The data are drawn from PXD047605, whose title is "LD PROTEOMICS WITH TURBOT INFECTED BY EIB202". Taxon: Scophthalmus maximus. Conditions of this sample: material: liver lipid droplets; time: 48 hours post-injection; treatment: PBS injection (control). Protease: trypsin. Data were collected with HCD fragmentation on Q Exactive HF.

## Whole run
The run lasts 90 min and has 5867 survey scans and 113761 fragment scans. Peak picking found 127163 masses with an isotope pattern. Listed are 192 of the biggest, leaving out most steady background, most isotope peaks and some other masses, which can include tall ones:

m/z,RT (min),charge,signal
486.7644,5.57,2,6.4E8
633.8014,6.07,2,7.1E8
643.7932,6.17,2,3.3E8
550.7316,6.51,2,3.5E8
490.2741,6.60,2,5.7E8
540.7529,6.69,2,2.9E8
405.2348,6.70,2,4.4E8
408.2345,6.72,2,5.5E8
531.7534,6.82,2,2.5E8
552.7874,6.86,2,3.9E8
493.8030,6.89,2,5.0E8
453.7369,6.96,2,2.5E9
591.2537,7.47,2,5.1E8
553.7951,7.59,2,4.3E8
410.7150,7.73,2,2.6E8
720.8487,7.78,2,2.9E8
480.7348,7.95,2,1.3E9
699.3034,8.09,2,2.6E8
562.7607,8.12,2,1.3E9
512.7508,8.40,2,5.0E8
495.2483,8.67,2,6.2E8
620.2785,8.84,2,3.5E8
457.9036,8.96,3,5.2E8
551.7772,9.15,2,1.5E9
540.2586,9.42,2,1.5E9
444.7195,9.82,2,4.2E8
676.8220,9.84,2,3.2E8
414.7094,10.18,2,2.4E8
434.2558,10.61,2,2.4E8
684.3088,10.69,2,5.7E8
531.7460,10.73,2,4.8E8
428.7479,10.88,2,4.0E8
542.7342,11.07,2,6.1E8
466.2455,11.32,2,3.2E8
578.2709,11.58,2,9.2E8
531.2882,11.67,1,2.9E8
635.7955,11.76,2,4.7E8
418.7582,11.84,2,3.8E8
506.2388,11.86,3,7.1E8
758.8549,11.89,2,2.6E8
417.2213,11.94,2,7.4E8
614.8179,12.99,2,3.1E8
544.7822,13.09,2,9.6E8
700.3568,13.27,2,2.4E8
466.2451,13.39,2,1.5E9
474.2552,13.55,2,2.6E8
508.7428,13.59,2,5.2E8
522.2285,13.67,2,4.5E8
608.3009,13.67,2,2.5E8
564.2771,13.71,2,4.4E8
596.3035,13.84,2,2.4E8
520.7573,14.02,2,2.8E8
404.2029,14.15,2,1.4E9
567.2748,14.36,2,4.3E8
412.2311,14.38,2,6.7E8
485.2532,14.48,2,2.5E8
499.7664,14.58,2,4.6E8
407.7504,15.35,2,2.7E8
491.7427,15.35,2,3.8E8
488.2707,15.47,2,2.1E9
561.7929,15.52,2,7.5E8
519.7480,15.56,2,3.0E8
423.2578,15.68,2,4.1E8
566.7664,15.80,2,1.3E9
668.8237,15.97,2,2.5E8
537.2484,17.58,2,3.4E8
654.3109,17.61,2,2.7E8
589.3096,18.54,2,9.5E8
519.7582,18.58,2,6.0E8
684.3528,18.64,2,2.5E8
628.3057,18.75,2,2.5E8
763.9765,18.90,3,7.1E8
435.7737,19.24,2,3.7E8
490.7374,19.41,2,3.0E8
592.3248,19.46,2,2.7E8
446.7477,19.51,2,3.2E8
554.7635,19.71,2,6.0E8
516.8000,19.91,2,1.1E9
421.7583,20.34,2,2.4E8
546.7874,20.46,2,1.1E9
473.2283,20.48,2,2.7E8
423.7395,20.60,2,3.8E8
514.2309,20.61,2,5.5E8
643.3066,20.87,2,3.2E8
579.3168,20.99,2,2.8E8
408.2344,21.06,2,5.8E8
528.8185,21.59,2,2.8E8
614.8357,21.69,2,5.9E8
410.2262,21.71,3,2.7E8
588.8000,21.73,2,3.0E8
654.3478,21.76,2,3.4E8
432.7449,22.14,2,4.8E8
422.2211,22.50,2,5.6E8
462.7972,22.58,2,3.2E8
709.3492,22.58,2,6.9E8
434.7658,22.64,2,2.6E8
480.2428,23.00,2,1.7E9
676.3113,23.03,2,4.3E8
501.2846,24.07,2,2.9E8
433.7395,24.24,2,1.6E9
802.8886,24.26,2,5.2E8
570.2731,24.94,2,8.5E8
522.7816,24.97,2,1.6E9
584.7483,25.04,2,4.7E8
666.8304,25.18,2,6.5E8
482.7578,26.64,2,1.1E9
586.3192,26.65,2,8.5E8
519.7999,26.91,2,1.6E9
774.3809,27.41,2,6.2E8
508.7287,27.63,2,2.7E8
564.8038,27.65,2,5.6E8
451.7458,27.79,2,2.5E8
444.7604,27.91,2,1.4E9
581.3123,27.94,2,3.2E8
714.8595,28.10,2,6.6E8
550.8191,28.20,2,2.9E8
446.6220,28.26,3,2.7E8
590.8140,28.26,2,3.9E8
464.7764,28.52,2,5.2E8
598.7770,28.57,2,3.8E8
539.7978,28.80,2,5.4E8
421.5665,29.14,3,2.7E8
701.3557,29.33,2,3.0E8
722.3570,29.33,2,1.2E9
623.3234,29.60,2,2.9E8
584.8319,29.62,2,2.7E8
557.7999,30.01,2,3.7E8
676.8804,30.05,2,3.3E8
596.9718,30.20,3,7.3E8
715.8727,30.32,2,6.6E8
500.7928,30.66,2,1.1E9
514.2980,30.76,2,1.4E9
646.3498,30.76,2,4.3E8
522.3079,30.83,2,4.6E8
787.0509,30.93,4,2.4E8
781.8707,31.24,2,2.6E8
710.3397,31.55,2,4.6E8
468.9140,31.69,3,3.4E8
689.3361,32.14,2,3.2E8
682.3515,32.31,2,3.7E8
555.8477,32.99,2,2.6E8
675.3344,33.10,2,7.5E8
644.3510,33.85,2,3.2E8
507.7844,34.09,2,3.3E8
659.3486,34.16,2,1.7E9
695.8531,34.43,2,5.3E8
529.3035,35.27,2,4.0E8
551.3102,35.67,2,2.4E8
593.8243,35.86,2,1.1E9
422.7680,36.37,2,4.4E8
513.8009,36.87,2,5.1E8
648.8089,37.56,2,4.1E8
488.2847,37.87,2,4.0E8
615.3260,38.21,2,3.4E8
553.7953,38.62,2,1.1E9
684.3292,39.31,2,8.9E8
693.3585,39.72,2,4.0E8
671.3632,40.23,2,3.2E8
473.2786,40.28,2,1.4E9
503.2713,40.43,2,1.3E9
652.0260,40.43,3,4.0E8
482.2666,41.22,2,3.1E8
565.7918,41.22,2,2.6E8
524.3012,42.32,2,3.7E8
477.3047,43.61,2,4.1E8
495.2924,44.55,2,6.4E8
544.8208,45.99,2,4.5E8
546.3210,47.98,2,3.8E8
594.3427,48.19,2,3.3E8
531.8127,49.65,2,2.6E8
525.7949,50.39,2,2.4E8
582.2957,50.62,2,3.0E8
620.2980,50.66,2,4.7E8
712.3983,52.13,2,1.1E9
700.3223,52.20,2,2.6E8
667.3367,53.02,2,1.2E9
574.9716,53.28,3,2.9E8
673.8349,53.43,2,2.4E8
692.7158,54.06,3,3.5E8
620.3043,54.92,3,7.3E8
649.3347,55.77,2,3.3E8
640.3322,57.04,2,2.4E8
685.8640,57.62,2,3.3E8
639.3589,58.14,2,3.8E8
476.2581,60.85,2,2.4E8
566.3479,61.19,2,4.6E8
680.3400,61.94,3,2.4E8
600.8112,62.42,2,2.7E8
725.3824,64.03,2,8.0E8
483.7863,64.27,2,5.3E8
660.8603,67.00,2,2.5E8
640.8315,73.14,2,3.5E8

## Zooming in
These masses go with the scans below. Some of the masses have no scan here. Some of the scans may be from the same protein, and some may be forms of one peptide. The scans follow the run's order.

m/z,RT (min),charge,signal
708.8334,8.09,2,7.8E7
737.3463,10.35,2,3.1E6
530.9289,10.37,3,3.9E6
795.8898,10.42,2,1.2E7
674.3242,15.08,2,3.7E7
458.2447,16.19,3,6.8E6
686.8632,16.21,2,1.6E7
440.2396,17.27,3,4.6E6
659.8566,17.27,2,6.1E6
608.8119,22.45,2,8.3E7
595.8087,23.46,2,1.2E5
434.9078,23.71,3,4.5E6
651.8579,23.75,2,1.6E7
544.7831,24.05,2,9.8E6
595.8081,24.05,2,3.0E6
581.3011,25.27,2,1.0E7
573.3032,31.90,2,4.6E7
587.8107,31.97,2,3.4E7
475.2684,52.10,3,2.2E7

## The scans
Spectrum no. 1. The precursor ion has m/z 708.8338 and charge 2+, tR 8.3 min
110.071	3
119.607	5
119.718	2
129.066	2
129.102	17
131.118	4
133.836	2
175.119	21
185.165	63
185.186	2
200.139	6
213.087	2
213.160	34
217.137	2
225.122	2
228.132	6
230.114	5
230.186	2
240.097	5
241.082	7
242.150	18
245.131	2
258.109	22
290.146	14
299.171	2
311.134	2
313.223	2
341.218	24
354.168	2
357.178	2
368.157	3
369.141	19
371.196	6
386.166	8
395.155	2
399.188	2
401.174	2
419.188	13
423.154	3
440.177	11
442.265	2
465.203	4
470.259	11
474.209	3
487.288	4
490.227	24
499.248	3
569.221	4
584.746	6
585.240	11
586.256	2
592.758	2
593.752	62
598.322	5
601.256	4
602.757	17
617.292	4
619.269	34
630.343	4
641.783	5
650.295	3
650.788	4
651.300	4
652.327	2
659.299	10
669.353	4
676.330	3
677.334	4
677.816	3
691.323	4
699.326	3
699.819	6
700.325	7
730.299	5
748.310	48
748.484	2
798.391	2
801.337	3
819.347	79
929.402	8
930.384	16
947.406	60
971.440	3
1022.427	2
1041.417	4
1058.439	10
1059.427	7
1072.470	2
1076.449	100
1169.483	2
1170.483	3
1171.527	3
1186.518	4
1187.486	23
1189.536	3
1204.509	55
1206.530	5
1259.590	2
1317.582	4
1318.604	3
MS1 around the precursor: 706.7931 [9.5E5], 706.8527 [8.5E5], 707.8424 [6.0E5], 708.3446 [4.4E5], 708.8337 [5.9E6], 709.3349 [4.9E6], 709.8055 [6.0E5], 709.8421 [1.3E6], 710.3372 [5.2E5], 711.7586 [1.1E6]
Match: VLQEQAEEAEDR
Reliability: 0.99
Marked peaks:
175.119,y(1)
185.165,a(2)
213.160,b(2)
230.114,int(QE-28)
240.097,int(QE-18)
242.150,int(LQ)
258.109,int(QE)
290.146,y(2)
313.223,a(3)
341.218,b(3)
368.157,int(QEQ-18)
386.166,int(QEQ)
401.174,y(3)-18
419.188,y(3)
442.265,a(4)
465.203,y(8)-18^2
470.259,b(4)
474.209,y(8)^2
490.227,y(4)
499.248,int(LQEQ)
593.752,y(10)-18^2
598.322,b(5)
601.256,y(5)-18
602.757,y(10)^2
619.269,y(5)
650.295,y(11)-18^2
650.788,y(11)-17^2
652.327,b(6)-17
659.299,y(11)^2
669.353,b(6)
700.325,precursor-17^2
730.299,y(6)-18
748.310,y(6)
798.391,b(7)
801.337,y(7)-18
819.347,y(7)
929.402,y(8)-18
930.384,y(8)-17
947.406,y(8)
1058.439,y(9)-18
1059.427,y(9)-17
1076.449,y(9)
1187.486,y(10)-17
1204.509,y(10)
1317.582,y(11)

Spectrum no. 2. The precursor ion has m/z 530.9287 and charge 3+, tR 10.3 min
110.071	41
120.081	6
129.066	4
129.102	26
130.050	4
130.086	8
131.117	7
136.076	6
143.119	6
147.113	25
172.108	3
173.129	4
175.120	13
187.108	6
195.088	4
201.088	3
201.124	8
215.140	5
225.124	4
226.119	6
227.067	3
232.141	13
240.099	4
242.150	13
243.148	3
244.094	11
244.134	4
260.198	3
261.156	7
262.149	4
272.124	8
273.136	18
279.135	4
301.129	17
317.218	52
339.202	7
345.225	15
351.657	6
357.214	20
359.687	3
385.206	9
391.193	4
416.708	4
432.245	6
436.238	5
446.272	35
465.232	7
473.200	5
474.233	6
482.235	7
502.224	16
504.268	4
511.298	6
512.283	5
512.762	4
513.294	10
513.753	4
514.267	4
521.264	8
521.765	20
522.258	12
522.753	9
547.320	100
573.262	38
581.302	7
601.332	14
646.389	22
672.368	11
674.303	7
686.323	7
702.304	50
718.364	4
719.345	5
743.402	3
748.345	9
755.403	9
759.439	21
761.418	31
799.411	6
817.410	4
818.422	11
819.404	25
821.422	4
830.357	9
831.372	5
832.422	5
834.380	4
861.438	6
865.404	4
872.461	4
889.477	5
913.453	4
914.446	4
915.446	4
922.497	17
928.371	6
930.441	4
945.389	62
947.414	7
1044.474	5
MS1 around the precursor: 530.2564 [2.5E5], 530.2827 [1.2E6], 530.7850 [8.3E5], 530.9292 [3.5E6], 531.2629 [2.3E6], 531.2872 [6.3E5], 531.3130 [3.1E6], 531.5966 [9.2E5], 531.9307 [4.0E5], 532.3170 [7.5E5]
Match: SREEAEQDVTTLGR
Reliability: 0.99
Marked peaks:
175.120,y(1)
232.141,y(2)
345.225,y(3)
351.657,b(6)^2
436.238,y(8)-18^2
446.272,y(4)
473.200,b(8)^2
474.233,a(4)
502.224,b(4)
547.320,y(5)
573.262,b(5)
646.389,y(6)
702.304,b(6)
743.402,y(7)-18
761.418,y(7)
830.357,b(7)
872.461,y(8)-17
889.477,y(8)
928.371,b(8)-17
945.389,b(8)
1044.474,b(9)
Probable second peptide in the scan: HYGGLTGLNK [z=2] - y(1) 147.113, y(2) 261.156, b(2) 301.129, b(7) 686.323, y(8) 759.439, b(8) 799.411, b(9) 913.453, y(9) 922.497

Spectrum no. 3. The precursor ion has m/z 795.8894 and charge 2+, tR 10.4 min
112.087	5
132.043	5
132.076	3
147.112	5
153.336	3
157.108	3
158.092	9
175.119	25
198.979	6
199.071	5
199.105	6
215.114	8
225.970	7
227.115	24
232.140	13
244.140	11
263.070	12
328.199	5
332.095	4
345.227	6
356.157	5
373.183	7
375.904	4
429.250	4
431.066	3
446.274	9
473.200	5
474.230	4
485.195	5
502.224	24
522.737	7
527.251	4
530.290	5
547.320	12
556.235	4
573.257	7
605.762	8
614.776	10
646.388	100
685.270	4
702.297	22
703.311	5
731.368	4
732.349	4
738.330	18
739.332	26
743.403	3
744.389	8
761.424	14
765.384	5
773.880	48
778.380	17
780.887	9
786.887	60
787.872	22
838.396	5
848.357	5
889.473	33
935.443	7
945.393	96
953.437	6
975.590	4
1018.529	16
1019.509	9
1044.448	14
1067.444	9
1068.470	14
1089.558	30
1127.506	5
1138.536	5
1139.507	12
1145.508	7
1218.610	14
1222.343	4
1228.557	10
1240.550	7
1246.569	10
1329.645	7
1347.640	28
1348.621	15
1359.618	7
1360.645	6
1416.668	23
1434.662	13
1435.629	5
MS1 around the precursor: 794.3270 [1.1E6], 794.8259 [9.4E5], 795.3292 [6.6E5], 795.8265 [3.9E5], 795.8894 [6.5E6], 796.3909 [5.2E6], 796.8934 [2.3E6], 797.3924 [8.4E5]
Same neutral mass as scan 2, at another charge and at about the same time. The peaks in common include that scan's y(1), y(2), y(3), y(4), y(5), y(6), y(7) and y(8).
Match: SREEAEQDVTTLGR
Reliability: 0.99
Marked peaks:
112.087,R-17 immonium
157.108,y(1)-18
158.092,y(1)-17
175.119,y(1)
215.114,y(2)-17
227.115,b(2)-17
232.140,y(2)
244.140,b(2)
328.199,y(3)-17
345.227,y(3)
356.157,b(3)-17
373.183,b(3)
429.250,y(4)-17
446.274,y(4)
473.200,b(8)^2
474.230,a(4)
485.195,b(4)-17
502.224,b(4)
522.737,b(9)^2
530.290,y(5)-17
547.320,y(5)
556.235,b(5)-17
573.257,b(5)
614.776,b(11)-18^2
646.388,y(6)
685.270,b(6)-17
702.297,b(6)
743.403,y(7)-18
744.389,y(7)-17
761.424,y(7)
786.887,precursor-18^2
889.473,y(8)
945.393,b(8)
1018.529,y(9)
1044.448,b(9)
1089.558,y(10)
1127.506,b(10)-18
1145.508,b(10)
1218.610,y(11)
1228.557,b(11)-18
1246.569,b(11)
1329.645,y(12)-18
1347.640,y(12)
1359.618,b(12)
1416.668,b(13)

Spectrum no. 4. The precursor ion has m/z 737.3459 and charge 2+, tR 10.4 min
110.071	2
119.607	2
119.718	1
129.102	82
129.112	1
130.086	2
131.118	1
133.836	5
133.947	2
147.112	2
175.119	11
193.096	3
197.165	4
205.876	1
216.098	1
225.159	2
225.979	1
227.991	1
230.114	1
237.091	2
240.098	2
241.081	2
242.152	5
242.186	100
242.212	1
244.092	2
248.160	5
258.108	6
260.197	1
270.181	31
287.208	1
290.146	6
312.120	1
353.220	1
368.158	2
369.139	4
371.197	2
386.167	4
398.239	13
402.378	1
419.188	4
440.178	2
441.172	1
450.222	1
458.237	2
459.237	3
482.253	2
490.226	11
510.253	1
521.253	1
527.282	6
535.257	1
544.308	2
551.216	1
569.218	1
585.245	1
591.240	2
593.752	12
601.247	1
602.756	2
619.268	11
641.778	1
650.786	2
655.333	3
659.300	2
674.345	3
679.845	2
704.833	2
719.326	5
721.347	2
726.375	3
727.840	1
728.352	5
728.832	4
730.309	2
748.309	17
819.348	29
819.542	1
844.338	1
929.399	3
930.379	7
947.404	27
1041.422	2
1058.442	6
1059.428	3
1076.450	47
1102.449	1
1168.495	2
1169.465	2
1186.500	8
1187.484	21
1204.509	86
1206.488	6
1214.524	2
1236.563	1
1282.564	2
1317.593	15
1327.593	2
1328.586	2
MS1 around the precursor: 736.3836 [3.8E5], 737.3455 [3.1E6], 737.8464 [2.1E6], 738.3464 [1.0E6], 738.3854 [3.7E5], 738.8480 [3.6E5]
Relative to scan 1, this peptide measures about 57.02 Da heavier. Recurring here: that scan's y(6), y(7), y(8), y(9), y(10), y(10)^2, y(11) and y(11)^2. Moved by the same mass: that scan's b(2) to 270.181, b(3) to 398.239, b(4) to 527.282, b(6) to 726.375.
Match: (cam)-VLQEQAEEAEDR
Reliability: 0.75
Marked peaks:
129.102,a(1)
129.112,R immonium
175.119,y(1)
230.114,int(QE-28)
240.098,int(QE-18)
242.152,int(LQ)
242.186,a(2)
258.108,int(QE)
270.181,b(2)
290.146,y(2)
368.158,int(QEQ-18)
386.167,int(QEQ)
398.239,b(3)
419.188,y(3)
490.226,y(4)
510.253,b(4)-17
527.282,b(4)
593.752,y(10)-18^2
602.756,y(10)^2
619.268,y(5)
650.786,y(11)-17^2
659.300,y(11)^2
726.375,b(6)
728.832,precursor-17^2
748.309,y(6)
819.348,y(7)
929.399,y(8)-18
930.379,y(8)-17
947.404,y(8)
1058.442,y(9)-18
1059.428,y(9)-17
1076.450,y(9)
1186.500,y(10)-18
1187.484,y(10)-17
1204.509,y(10)
1317.593,y(11)

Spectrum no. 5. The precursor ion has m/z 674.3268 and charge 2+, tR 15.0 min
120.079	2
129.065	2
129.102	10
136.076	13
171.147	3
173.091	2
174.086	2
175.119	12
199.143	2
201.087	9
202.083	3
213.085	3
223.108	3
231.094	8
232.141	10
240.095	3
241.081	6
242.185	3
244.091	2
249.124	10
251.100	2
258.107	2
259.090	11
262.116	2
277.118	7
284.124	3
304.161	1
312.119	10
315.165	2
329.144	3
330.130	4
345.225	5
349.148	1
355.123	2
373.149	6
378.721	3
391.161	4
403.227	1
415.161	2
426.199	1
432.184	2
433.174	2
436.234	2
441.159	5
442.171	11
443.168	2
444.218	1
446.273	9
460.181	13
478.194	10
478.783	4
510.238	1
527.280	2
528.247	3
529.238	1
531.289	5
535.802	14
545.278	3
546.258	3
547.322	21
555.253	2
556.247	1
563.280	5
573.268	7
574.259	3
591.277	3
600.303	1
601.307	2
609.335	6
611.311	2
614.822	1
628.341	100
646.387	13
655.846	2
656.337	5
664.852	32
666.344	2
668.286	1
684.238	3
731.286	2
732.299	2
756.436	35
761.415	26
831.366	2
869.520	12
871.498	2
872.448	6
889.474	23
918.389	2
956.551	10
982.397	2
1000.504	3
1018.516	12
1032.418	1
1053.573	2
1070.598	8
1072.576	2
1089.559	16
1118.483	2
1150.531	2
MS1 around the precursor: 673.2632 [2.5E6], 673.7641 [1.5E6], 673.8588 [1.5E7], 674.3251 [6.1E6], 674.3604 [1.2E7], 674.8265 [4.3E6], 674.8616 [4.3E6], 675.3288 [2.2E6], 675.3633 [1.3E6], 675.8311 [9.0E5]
Relative to scan 3, this peptide measures about 243.13 Da lighter. The peaks in common include that scan's y(3), y(4), y(5), y(6), y(7), y(8), y(9) and y(10). Moved by the same mass: that scan's b(5) to 330.130 (b(3) here).
Match: EEAEQDVTTLGR
Reliability: 0.99
Marked peaks:
175.119,y(1)
231.094,a(2)
232.141,y(2)
241.081,b(2)-18
259.090,b(2)
312.119,b(3)-18
329.144,int(AEQ)
330.130,b(3)
345.225,y(3)
436.234,y(8)-18^2
441.159,b(4)-18
446.273,y(4)
545.278,y(10)^2
547.322,y(5)
646.387,y(6)
761.415,y(7)
872.448,y(8)-17
889.474,y(8)
1000.504,y(9)-18
1018.516,y(9)
1089.559,y(10)
Probable second peptide in the scan: EFNSLKPGAVER [z=2] - b(2) 277.118, y(2) 304.161, b(3) 391.161, y(3) 403.227, b(4) 478.194, y(5) 531.289, b(5) 591.277, y(6) 628.341, y(7) 756.436, y(8) 869.520, y(9) 956.551, y(10) 1070.598

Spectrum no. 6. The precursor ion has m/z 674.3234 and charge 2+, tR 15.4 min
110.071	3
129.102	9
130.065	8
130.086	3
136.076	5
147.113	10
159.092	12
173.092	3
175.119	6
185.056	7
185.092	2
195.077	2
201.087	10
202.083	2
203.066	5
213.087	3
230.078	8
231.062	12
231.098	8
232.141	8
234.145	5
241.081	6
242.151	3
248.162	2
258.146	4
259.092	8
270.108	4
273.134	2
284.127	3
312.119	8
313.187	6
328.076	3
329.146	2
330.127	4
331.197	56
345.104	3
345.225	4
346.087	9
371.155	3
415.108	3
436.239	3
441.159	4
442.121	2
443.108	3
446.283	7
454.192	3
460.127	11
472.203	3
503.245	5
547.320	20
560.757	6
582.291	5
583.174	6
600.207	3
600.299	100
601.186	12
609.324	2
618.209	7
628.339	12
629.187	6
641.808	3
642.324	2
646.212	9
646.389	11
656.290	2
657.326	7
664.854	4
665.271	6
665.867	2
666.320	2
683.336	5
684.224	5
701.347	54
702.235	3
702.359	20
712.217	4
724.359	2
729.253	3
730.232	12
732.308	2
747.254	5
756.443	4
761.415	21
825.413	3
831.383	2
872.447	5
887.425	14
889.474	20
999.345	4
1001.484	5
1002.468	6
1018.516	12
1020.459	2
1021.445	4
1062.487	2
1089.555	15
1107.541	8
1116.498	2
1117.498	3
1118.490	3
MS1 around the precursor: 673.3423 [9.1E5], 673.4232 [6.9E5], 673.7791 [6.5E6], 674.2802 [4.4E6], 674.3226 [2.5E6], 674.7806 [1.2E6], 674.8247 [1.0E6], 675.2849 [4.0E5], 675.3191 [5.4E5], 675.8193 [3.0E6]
The same precursor as scan 5 and at about the same time. The peaks in common include scan 5's y(2), y(3), y(5), y(6), y(7), y(8), y(9) and y(10).
Match: EEAEQDVTTLGR
Reliability: 0.99
Marked peaks:
175.119,y(1)
231.098,a(2)
232.141,y(2)
241.081,b(2)-18
259.092,b(2)
312.119,b(3)-18
329.146,int(AEQ)
330.127,b(3)
345.225,y(3)
436.239,y(8)-18^2
441.159,b(4)-18
472.203,int(EQDV)
547.320,y(5)
646.389,y(6)
761.415,y(7)
872.447,y(8)-17
889.474,y(8)
1001.484,y(9)-17
1018.516,y(9)
1089.555,y(10)
1116.498,b(10)

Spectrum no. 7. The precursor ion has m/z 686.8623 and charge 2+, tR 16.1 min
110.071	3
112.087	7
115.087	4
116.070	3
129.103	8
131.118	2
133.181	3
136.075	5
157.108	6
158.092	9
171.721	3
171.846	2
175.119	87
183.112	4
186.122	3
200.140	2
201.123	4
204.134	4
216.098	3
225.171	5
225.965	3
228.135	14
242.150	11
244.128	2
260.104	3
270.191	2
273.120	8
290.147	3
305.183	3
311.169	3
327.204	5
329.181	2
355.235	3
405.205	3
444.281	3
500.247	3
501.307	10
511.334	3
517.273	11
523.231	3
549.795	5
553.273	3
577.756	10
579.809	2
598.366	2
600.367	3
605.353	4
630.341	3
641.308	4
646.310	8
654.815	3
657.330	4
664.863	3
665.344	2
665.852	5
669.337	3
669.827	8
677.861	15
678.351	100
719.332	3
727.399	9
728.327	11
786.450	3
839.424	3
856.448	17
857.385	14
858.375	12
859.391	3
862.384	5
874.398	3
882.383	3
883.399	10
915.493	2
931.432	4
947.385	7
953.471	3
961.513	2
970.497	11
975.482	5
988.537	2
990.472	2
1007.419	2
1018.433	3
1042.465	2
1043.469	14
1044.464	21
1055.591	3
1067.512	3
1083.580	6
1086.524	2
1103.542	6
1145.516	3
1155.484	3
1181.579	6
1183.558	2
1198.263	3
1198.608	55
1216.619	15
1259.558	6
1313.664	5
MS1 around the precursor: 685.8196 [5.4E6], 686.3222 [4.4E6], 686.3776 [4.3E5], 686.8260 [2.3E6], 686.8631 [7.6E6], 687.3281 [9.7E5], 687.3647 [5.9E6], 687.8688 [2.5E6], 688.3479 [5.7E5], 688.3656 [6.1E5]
Match: RLQLSEENLDR
Reliability: 0.99
Marked peaks:
112.087,R-17 immonium
157.108,y(1)-18
158.092,y(1)-17
175.119,y(1)
183.112,int(LS-18)
200.140,int(NL-28)
201.123,int(LS)
228.135,int(NL)
242.150,int(LQ)
270.191,b(2)
273.120,y(2)-17
290.147,y(2)
311.169,int(QLS-18)
329.181,int(QLS)
355.235,int(LQL)
500.247,y(4)-17
511.334,b(4)
517.273,y(4)
598.366,b(5)
646.310,y(5)
677.861,precursor-18^2
678.351,precursor-17^2
727.399,b(6)
839.424,b(7)-17
856.448,b(7)
862.384,y(7)
953.471,b(8)-17
970.497,b(8)
975.482,y(8)
1055.591,a(9)
1083.580,b(9)
1086.524,y(9)-17
1103.542,y(9)
1181.579,b(10)-17
1198.608,b(10)
1216.619,y(10)

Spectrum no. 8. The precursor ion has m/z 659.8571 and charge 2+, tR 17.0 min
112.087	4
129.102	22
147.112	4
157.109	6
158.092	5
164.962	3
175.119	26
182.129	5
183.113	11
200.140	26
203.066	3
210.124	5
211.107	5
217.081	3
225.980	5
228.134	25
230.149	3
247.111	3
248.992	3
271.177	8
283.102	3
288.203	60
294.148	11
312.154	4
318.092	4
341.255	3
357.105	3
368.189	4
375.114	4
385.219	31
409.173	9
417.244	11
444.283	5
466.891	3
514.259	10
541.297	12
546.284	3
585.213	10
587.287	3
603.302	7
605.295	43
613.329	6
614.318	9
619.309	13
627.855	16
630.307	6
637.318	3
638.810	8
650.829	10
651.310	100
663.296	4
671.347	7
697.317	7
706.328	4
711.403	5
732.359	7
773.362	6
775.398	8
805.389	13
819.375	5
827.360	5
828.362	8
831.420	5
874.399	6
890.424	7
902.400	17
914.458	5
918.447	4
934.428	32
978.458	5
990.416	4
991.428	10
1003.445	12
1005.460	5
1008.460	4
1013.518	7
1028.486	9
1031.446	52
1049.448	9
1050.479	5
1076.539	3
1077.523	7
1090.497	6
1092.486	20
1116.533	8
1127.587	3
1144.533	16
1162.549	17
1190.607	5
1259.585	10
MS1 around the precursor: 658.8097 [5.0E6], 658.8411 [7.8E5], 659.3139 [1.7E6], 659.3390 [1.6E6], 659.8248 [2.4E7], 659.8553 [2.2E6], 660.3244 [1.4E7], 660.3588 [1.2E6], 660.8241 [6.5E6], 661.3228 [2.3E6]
Match: KLVM(ox)VEGELER
Reliability: 0.85
Marked peaks:
112.087,R-17 immonium
157.109,y(1)-18
158.092,y(1)-17
175.119,y(1)
341.255,b(3)
417.244,y(3)
546.284,y(4)
603.302,y(5)
627.855,precursor-64^2
732.359,y(6)
831.420,y(7)
914.458,y(8)-64
978.458,y(8)
1077.523,y(9)
1190.607,y(10)
Probable second peptide in the scan: RLDEVC(cam)EELR [z=2] - y(2) 288.203, b(3) 385.219, b(4) 514.259, b(5) 613.329, b(6) 773.362, y(6) 805.389, b(7) 902.400, y(7) 934.428, b(8) 1031.446, b(9) 1144.533

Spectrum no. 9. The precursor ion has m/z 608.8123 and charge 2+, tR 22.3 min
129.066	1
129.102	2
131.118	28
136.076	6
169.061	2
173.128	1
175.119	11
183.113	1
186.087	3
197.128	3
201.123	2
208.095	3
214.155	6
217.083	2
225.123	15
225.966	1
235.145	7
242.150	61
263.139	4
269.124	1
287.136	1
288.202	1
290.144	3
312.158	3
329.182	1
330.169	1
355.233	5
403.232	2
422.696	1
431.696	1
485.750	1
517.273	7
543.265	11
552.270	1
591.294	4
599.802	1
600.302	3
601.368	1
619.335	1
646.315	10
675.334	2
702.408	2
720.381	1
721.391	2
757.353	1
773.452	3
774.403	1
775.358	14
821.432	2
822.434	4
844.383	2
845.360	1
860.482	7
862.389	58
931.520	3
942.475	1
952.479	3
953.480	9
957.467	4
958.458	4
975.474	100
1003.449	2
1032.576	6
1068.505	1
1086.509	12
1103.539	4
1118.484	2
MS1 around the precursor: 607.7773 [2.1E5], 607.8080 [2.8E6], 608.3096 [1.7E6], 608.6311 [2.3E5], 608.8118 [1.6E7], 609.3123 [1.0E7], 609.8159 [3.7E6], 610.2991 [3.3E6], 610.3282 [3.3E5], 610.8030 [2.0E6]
Compared with scan 7, the neutral mass is about 156.10 Da lighter. The peaks in common include scan 7's y(1), y(2), y(4), y(5), y(7), y(8) and y(9). Shifted by that mass: scan 7's b(4) to 355.233 (b(3) here).
Match: LQLSEENLDR
Reliability: 0.99
Marked peaks:
173.128,int(LS-28)
175.119,y(1)
183.113,int(LS-18)
201.123,int(LS)
214.155,a(2)
217.083,int(SE)
225.123,b(2)-17
242.150,b(2)
290.144,y(2)
329.182,int(QLS)
355.233,b(3)
403.232,y(3)
422.696,y(7)-18^2
431.696,y(7)^2
517.273,y(4)
543.265,y(9)-18^2
552.270,y(9)^2
599.802,precursor-18^2
600.302,precursor-17^2
646.315,y(5)
757.353,y(6)-18
775.358,y(6)
844.383,y(7)-18
845.360,y(7)-17
862.389,y(7)
957.467,y(8)-18
975.474,y(8)
1086.509,y(9)-17
1103.539,y(9)

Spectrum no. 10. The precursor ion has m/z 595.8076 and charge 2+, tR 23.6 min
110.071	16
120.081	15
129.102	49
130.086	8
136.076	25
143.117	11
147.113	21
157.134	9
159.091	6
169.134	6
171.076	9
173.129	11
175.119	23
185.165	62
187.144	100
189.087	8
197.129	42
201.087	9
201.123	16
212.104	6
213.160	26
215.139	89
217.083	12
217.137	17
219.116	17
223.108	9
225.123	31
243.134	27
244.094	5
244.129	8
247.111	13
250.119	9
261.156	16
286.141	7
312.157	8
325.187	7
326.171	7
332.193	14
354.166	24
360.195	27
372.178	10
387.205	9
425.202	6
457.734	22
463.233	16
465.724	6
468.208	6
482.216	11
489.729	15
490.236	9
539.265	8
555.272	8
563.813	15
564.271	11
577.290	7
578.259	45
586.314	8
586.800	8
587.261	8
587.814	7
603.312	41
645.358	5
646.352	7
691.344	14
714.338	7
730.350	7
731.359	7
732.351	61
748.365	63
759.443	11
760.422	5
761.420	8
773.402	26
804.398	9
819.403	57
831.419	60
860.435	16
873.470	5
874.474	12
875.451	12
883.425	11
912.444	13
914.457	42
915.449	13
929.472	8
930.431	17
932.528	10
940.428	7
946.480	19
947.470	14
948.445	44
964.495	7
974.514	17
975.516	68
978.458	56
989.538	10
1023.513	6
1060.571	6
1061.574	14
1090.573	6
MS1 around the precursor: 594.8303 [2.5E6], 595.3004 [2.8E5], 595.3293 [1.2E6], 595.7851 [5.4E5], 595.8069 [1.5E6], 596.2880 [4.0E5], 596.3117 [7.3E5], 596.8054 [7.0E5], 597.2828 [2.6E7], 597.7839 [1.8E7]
Against scan 8, the neutral mass is about 128.10 Da lighter. The peaks in common include that scan's y(1), y(5), y(6), y(7) and y(8). Shifted by that mass: that scan's b(3) to 213.160 (b(2) here).
Match: LVM(ox)VEGELER
Reliability: 0.99
Marked peaks:
175.119,y(1)
185.165,a(2)
213.160,b(2)
286.141,int(VEG)
360.195,b(3)
457.734,y(8)-64^2
489.729,y(8)^2
539.265,y(9)^2
586.800,precursor-18^2
603.312,y(5)
714.338,y(6)-18
732.351,y(6)
831.419,y(7)
914.457,y(8)-64
978.458,y(8)
Probable second peptide in the scan: ELEAGIDMANK [z=2] - y(1) 147.113, b(2) 243.134, y(2) 261.156, y(3) 332.193, b(3) 372.178, y(4) 463.233, y(5) 578.259, y(6) 691.344, y(7) 748.365, y(8) 819.403, y(9) 948.445

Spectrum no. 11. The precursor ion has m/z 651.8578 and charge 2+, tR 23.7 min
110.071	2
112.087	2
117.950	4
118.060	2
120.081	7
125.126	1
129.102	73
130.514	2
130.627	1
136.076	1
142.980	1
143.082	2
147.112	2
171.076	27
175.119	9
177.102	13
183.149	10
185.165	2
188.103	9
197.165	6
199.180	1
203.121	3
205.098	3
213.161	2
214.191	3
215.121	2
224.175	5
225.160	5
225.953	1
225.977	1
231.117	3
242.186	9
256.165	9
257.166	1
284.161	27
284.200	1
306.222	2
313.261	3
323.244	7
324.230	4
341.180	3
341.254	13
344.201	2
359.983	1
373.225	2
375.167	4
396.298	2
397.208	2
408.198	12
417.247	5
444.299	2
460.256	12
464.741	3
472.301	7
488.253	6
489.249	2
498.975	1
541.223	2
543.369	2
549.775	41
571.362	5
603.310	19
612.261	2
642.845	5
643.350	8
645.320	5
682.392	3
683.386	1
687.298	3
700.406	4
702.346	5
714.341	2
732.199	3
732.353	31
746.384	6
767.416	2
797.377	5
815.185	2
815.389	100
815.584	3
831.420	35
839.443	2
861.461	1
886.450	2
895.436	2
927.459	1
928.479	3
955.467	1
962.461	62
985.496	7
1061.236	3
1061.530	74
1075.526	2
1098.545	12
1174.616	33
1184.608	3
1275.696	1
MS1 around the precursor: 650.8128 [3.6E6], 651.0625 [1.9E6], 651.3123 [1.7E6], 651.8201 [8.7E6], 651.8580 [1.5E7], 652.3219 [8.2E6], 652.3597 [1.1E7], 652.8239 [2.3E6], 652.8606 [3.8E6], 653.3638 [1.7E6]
Compared with scan 8, the neutral mass is about 16.00 Da lighter. The peaks in common include scan 8's b(3), y(1), y(3), y(5), y(6) and y(7). Moved by the same mass: that scan's y(8) to 962.461, y(9) to 1061.530, y(10) to 1174.616.
Match: KLVMVEGELER
Reliability: 0.99
Marked peaks:
112.087,R-17 immonium
175.119,y(1)
185.165,int(LV-28)
203.121,int(VM-28)
213.161,int(LV)
214.191,a(2)
224.175,b(2)-18
225.160,b(2)-17
231.117,int(VM)
242.186,b(2)
313.261,a(3)
323.244,b(3)-18
324.230,b(3)-17
341.254,b(3)
344.201,int(LVM)
417.247,y(3)
543.369,a(5)
571.362,b(5)
603.310,y(5)
643.350,precursor-17^2
682.392,b(6)-18
683.386,b(6)-17
700.406,b(6)
714.341,y(6)-18
732.353,y(6)
831.420,y(7)
962.461,y(8)
1061.530,y(9)
1174.616,y(10)

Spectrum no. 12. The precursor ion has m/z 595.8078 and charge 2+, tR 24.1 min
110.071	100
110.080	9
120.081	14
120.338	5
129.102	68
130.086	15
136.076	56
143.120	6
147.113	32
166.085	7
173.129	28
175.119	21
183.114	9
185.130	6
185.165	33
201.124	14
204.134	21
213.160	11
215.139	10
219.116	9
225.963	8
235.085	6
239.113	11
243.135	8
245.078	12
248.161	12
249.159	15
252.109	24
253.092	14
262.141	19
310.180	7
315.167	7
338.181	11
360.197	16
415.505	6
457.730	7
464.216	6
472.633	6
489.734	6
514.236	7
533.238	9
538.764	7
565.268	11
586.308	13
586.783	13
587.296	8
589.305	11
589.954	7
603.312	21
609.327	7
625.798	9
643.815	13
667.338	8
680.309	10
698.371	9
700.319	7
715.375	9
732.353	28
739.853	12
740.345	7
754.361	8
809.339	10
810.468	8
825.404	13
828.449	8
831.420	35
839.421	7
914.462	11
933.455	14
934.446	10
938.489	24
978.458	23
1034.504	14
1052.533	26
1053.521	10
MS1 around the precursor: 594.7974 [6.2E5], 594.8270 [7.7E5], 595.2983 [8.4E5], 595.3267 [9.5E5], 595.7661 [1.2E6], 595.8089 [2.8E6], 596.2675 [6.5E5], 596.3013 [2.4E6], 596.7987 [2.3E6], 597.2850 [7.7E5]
Same precursor as scan 10 and at about the same time. Recurring here: scan 10's b(2), b(3), y(1), y(5), y(6), y(7), y(8) and y(8)^2.
Match: LVM(ox)VEGELER
Reliability: 0.99
Marked peaks:
175.119,y(1)
185.165,a(2)
213.160,b(2)
360.197,b(3)
457.730,y(8)-64^2
489.734,y(8)^2
587.296,precursor-17^2
603.312,y(5)
732.353,y(6)
831.420,y(7)
914.462,y(8)-64
978.458,y(8)
Probable second peptide in the scan: YITHVTLM(ox)EDTMEGK [z=3] - y(1) 147.113, y(2) 204.134, y(4) 464.216, y(5) 565.268, b(6) 715.375, y(7) 809.339

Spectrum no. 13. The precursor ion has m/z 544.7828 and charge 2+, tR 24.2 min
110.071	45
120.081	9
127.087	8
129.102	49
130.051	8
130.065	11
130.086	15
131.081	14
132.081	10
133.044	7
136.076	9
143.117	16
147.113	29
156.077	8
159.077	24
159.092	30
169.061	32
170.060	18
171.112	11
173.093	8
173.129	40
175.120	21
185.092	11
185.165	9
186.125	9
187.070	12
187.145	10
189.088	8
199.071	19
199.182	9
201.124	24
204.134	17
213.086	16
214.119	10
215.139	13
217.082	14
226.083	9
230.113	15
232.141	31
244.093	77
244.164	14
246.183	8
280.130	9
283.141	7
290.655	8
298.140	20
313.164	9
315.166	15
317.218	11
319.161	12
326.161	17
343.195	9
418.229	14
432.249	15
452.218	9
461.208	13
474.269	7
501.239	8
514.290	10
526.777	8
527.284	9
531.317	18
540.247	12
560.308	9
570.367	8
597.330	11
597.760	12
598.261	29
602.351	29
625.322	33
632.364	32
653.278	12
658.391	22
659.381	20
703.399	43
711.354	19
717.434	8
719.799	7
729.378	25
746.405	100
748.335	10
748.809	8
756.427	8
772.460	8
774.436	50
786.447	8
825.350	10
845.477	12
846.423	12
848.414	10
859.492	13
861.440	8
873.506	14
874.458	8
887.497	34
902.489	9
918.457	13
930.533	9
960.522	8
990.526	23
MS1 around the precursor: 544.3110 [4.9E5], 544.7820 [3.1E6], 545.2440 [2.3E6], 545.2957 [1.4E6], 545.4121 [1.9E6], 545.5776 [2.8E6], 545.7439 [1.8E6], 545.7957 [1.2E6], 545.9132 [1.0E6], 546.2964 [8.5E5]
Match: (ac)-SGGVNSIDAVK
Reliability: 0.99
Marked peaks:
129.102,y(1)-18
130.051,b(1)
130.086,y(1)-17
147.113,y(1)
159.077,a(2)
169.061,b(2)-18
187.070,b(2)
214.119,int(GGV)
226.083,b(3)-18
244.093,b(3)
246.183,y(2)
315.166,int(NSI)
317.218,y(3)
432.249,y(4)
632.364,y(6)
729.378,y(7)-17
746.405,y(7)
845.477,y(8)
902.489,y(9)
Probable second peptide in the scan: ESVATALVDGK [z=2] - y(2) 204.134, b(2) 217.082, y(3) 319.161, y(4) 418.229, y(5) 531.317, y(6) 602.351, y(7) 703.399, y(8) 774.436, y(9) 873.506

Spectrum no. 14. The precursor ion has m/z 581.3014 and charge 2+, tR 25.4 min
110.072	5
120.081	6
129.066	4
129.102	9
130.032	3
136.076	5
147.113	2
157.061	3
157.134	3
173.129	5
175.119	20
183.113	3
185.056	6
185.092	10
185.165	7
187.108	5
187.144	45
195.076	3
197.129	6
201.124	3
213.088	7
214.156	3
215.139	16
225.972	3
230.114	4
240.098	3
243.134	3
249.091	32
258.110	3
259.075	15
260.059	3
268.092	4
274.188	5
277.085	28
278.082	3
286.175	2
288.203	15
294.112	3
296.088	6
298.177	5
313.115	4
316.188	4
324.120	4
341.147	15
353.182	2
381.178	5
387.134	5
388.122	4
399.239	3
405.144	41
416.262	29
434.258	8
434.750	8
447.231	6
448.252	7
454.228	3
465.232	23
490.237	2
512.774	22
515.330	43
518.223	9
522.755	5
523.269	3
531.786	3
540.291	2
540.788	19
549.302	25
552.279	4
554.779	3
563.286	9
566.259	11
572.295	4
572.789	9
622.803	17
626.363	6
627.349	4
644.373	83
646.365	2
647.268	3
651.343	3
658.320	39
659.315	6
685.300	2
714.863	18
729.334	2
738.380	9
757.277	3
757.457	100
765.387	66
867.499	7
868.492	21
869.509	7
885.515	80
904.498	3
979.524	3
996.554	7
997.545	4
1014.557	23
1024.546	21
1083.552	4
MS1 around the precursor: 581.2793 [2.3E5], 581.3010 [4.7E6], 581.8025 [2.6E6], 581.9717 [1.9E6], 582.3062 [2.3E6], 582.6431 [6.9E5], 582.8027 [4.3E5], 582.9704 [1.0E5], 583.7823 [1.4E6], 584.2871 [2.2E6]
Match: M(ox)EQLEVQLR
Reliability: 0.99
Marked peaks:
175.119,y(1)
213.088,b(2)-64
215.139,int(LE-28)
230.114,int(EQ-28)
240.098,int(EQ-18)
243.134,int(LE)
249.091,a(2)
258.110,int(EQ)
259.075,b(2)-18
277.085,b(2)
288.203,y(2)
341.147,b(3)-64
387.134,b(3)-18
388.122,b(3)-17
399.239,y(3)-17
405.144,b(3)
416.262,y(3)
434.258,y(7)-18^2
434.750,y(7)-17^2
454.228,b(4)-64
515.330,y(4)
518.223,b(4)
549.302,precursor-64^2
572.295,precursor-18^2
572.789,precursor-17^2
626.363,y(5)-18
627.349,y(5)-17
644.373,y(5)
647.268,b(5)
757.457,y(6)
867.499,y(7)-18
868.492,y(7)-17
885.515,y(7)
996.554,y(8)-18
1014.557,y(8)

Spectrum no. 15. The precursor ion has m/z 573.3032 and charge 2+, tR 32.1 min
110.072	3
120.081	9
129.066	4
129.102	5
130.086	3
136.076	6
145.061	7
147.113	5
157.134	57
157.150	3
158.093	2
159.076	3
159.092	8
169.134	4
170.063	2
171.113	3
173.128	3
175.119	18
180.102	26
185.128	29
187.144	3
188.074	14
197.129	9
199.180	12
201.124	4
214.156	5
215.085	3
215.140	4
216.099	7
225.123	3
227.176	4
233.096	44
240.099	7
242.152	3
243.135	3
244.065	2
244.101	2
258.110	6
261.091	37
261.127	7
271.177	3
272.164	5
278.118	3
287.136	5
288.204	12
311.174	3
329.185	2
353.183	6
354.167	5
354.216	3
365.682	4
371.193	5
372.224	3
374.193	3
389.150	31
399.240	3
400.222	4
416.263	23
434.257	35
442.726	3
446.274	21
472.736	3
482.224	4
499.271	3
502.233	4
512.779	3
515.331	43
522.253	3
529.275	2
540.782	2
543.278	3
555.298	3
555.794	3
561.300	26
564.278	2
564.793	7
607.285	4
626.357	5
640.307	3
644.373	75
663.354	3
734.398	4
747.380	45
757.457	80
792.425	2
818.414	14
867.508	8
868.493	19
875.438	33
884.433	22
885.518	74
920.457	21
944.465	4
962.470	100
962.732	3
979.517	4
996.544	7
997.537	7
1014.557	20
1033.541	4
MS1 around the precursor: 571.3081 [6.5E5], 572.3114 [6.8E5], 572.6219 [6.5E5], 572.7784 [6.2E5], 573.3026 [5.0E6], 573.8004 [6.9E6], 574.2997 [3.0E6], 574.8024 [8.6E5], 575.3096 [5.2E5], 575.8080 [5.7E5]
Relative to scan 14, the neutral mass is about 16.00 Da lighter. Shared peaks include scan 14's y(1), y(2), y(3), y(4), y(5), y(6), y(7) and y(8). Shifted by that mass: scan 14's b(2) to 261.091, b(3) to 389.150, b(4) to 502.233.
Match: MEQLEVQLR
Reliability: 0.99
Marked peaks:
158.093,y(1)-17
175.119,y(1)
214.156,int(QL-28)
215.140,int(LE-28)
225.123,int(LE-18)
233.096,a(2)
240.099,int(EQ-18)
242.152,int(QL)
243.135,int(LE)
258.110,int(EQ)
261.091,b(2)
271.177,y(2)-17
288.204,y(2)
353.183,int(EQL-18)
371.193,int(EQL)
389.150,b(3)
399.240,y(3)-17
416.263,y(3)
434.257,y(7)-18^2
499.271,y(8)-17^2
502.233,b(4)
515.331,y(4)
564.793,precursor-17^2
626.357,y(5)-18
644.373,y(5)
757.457,y(6)
867.508,y(7)-18
868.493,y(7)-17
885.518,y(7)
996.544,y(8)-18
997.537,y(8)-17
1014.557,y(8)

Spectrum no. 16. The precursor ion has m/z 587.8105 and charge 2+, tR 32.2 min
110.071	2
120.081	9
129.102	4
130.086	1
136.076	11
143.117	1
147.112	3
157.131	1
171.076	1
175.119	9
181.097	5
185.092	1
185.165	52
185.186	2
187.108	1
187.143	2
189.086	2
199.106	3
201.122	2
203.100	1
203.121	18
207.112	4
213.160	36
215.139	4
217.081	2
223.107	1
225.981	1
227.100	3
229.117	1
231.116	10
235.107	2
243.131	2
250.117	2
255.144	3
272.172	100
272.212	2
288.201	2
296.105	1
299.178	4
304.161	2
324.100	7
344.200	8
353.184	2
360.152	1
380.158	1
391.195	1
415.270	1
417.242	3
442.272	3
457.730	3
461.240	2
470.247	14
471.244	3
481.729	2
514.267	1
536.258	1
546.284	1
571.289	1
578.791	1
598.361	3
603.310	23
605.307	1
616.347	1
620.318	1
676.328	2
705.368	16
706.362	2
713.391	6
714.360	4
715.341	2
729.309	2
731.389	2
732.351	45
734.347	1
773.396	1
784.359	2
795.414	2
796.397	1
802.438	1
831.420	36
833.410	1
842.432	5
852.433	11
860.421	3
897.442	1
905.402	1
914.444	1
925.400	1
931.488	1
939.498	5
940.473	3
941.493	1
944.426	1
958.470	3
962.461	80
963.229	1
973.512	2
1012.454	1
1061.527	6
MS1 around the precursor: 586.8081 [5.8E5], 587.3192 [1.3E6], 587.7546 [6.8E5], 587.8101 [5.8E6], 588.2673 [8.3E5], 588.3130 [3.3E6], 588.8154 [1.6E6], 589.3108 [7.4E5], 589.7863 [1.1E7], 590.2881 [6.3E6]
Relative to scan 10, the neutral mass is about 15.99 Da lighter. Recurring here: scan 10's b(2), y(1), y(5), y(6) and y(7). Moved by the same mass, divided by the ion's charge: that scan's b(3) to 344.200, y(8) to 962.461, y(8)^2 to 481.729.
Match: LVMVEGELER
Reliability: 0.99
Marked peaks:
175.119,y(1)
185.165,a(2)
201.122,int(VE-28)
203.121,int(VM-28)
213.160,b(2)
215.139,int(EL-28)
229.117,int(VE)
231.116,int(VM)
243.131,int(EL)
304.161,y(2)
344.200,b(3)
417.242,y(3)
481.729,y(8)^2
546.284,y(4)
603.310,y(5)
732.351,y(6)
831.420,y(7)
962.461,y(8)
1061.527,y(9)

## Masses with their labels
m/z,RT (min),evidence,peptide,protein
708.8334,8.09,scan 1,VLQEQAEEAEDR,Tropomyosin alpha-4 chain-like (A0A8D3C7U1)
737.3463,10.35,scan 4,(cam)-VLQEQAEEAEDR (uncertain),"Tropomyosin alpha-4 chain-like (A0A8D3C7U1), if the peptide is right"
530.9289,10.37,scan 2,SREEAEQDVTTLGR,Tropomyosin alpha-4 chain-like (A0A8D3C7U1)
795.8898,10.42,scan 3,SREEAEQDVTTLGR,Tropomyosin alpha-4 chain-like (A0A8D3C7U1)
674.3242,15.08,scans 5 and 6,EEAEQDVTTLGR,Tropomyosin alpha-4 chain-like (A0A8D3C7U1)
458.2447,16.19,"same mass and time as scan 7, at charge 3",RLQLSEENLDR,Tropomyosin alpha-4 chain-like (A0A8D3C7U1)
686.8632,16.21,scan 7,RLQLSEENLDR,Tropomyosin alpha-4 chain-like (A0A8D3C7U1)
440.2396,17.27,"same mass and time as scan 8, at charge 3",KLVM(ox)VEGELER,Tropomyosin alpha-4 chain-like (A0A8D3C7U1)
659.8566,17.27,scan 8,KLVM(ox)VEGELER,Tropomyosin alpha-4 chain-like (A0A8D3C7U1)
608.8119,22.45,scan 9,LQLSEENLDR,Tropomyosin alpha-4 chain-like (A0A8D3C7U1)
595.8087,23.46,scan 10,LVM(ox)VEGELER,Tropomyosin alpha-4 chain-like (A0A8D3C7U1)
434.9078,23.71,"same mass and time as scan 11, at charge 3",KLVMVEGELER,Tropomyosin alpha-4 chain-like (A0A8D3C7U1)
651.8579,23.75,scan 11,KLVMVEGELER,Tropomyosin alpha-4 chain-like (A0A8D3C7U1)
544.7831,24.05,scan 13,(ac)-SGGVNSIDAVK,Tropomyosin alpha-4 chain-like (A0A8D3C7U1)
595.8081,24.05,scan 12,LVM(ox)VEGELER,Tropomyosin alpha-4 chain-like (A0A8D3C7U1)
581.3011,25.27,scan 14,M(ox)EQLEVQLR,Tropomyosin alpha-4 chain-like (A0A8D3C7U1)
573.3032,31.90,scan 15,MEQLEVQLR,Tropomyosin alpha-4 chain-like (A0A8D3C7U1)
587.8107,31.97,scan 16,LVMVEGELER,Tropomyosin alpha-4 chain-like (A0A8D3C7U1)
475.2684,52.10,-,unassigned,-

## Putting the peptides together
- Scans 1, 2, 3, 5, 6, 7, 8, 9, 10, 11, 12, 13, 14, 15 and 16: 9 peptides of Tropomyosin alpha-4 chain-like (LOC118284561, A0A8D3C7U1). These scans cover residues 2-12, 17-28, 42-66, 106-114 and 133-143 of its 249 residues. Scan 4 may belong here too.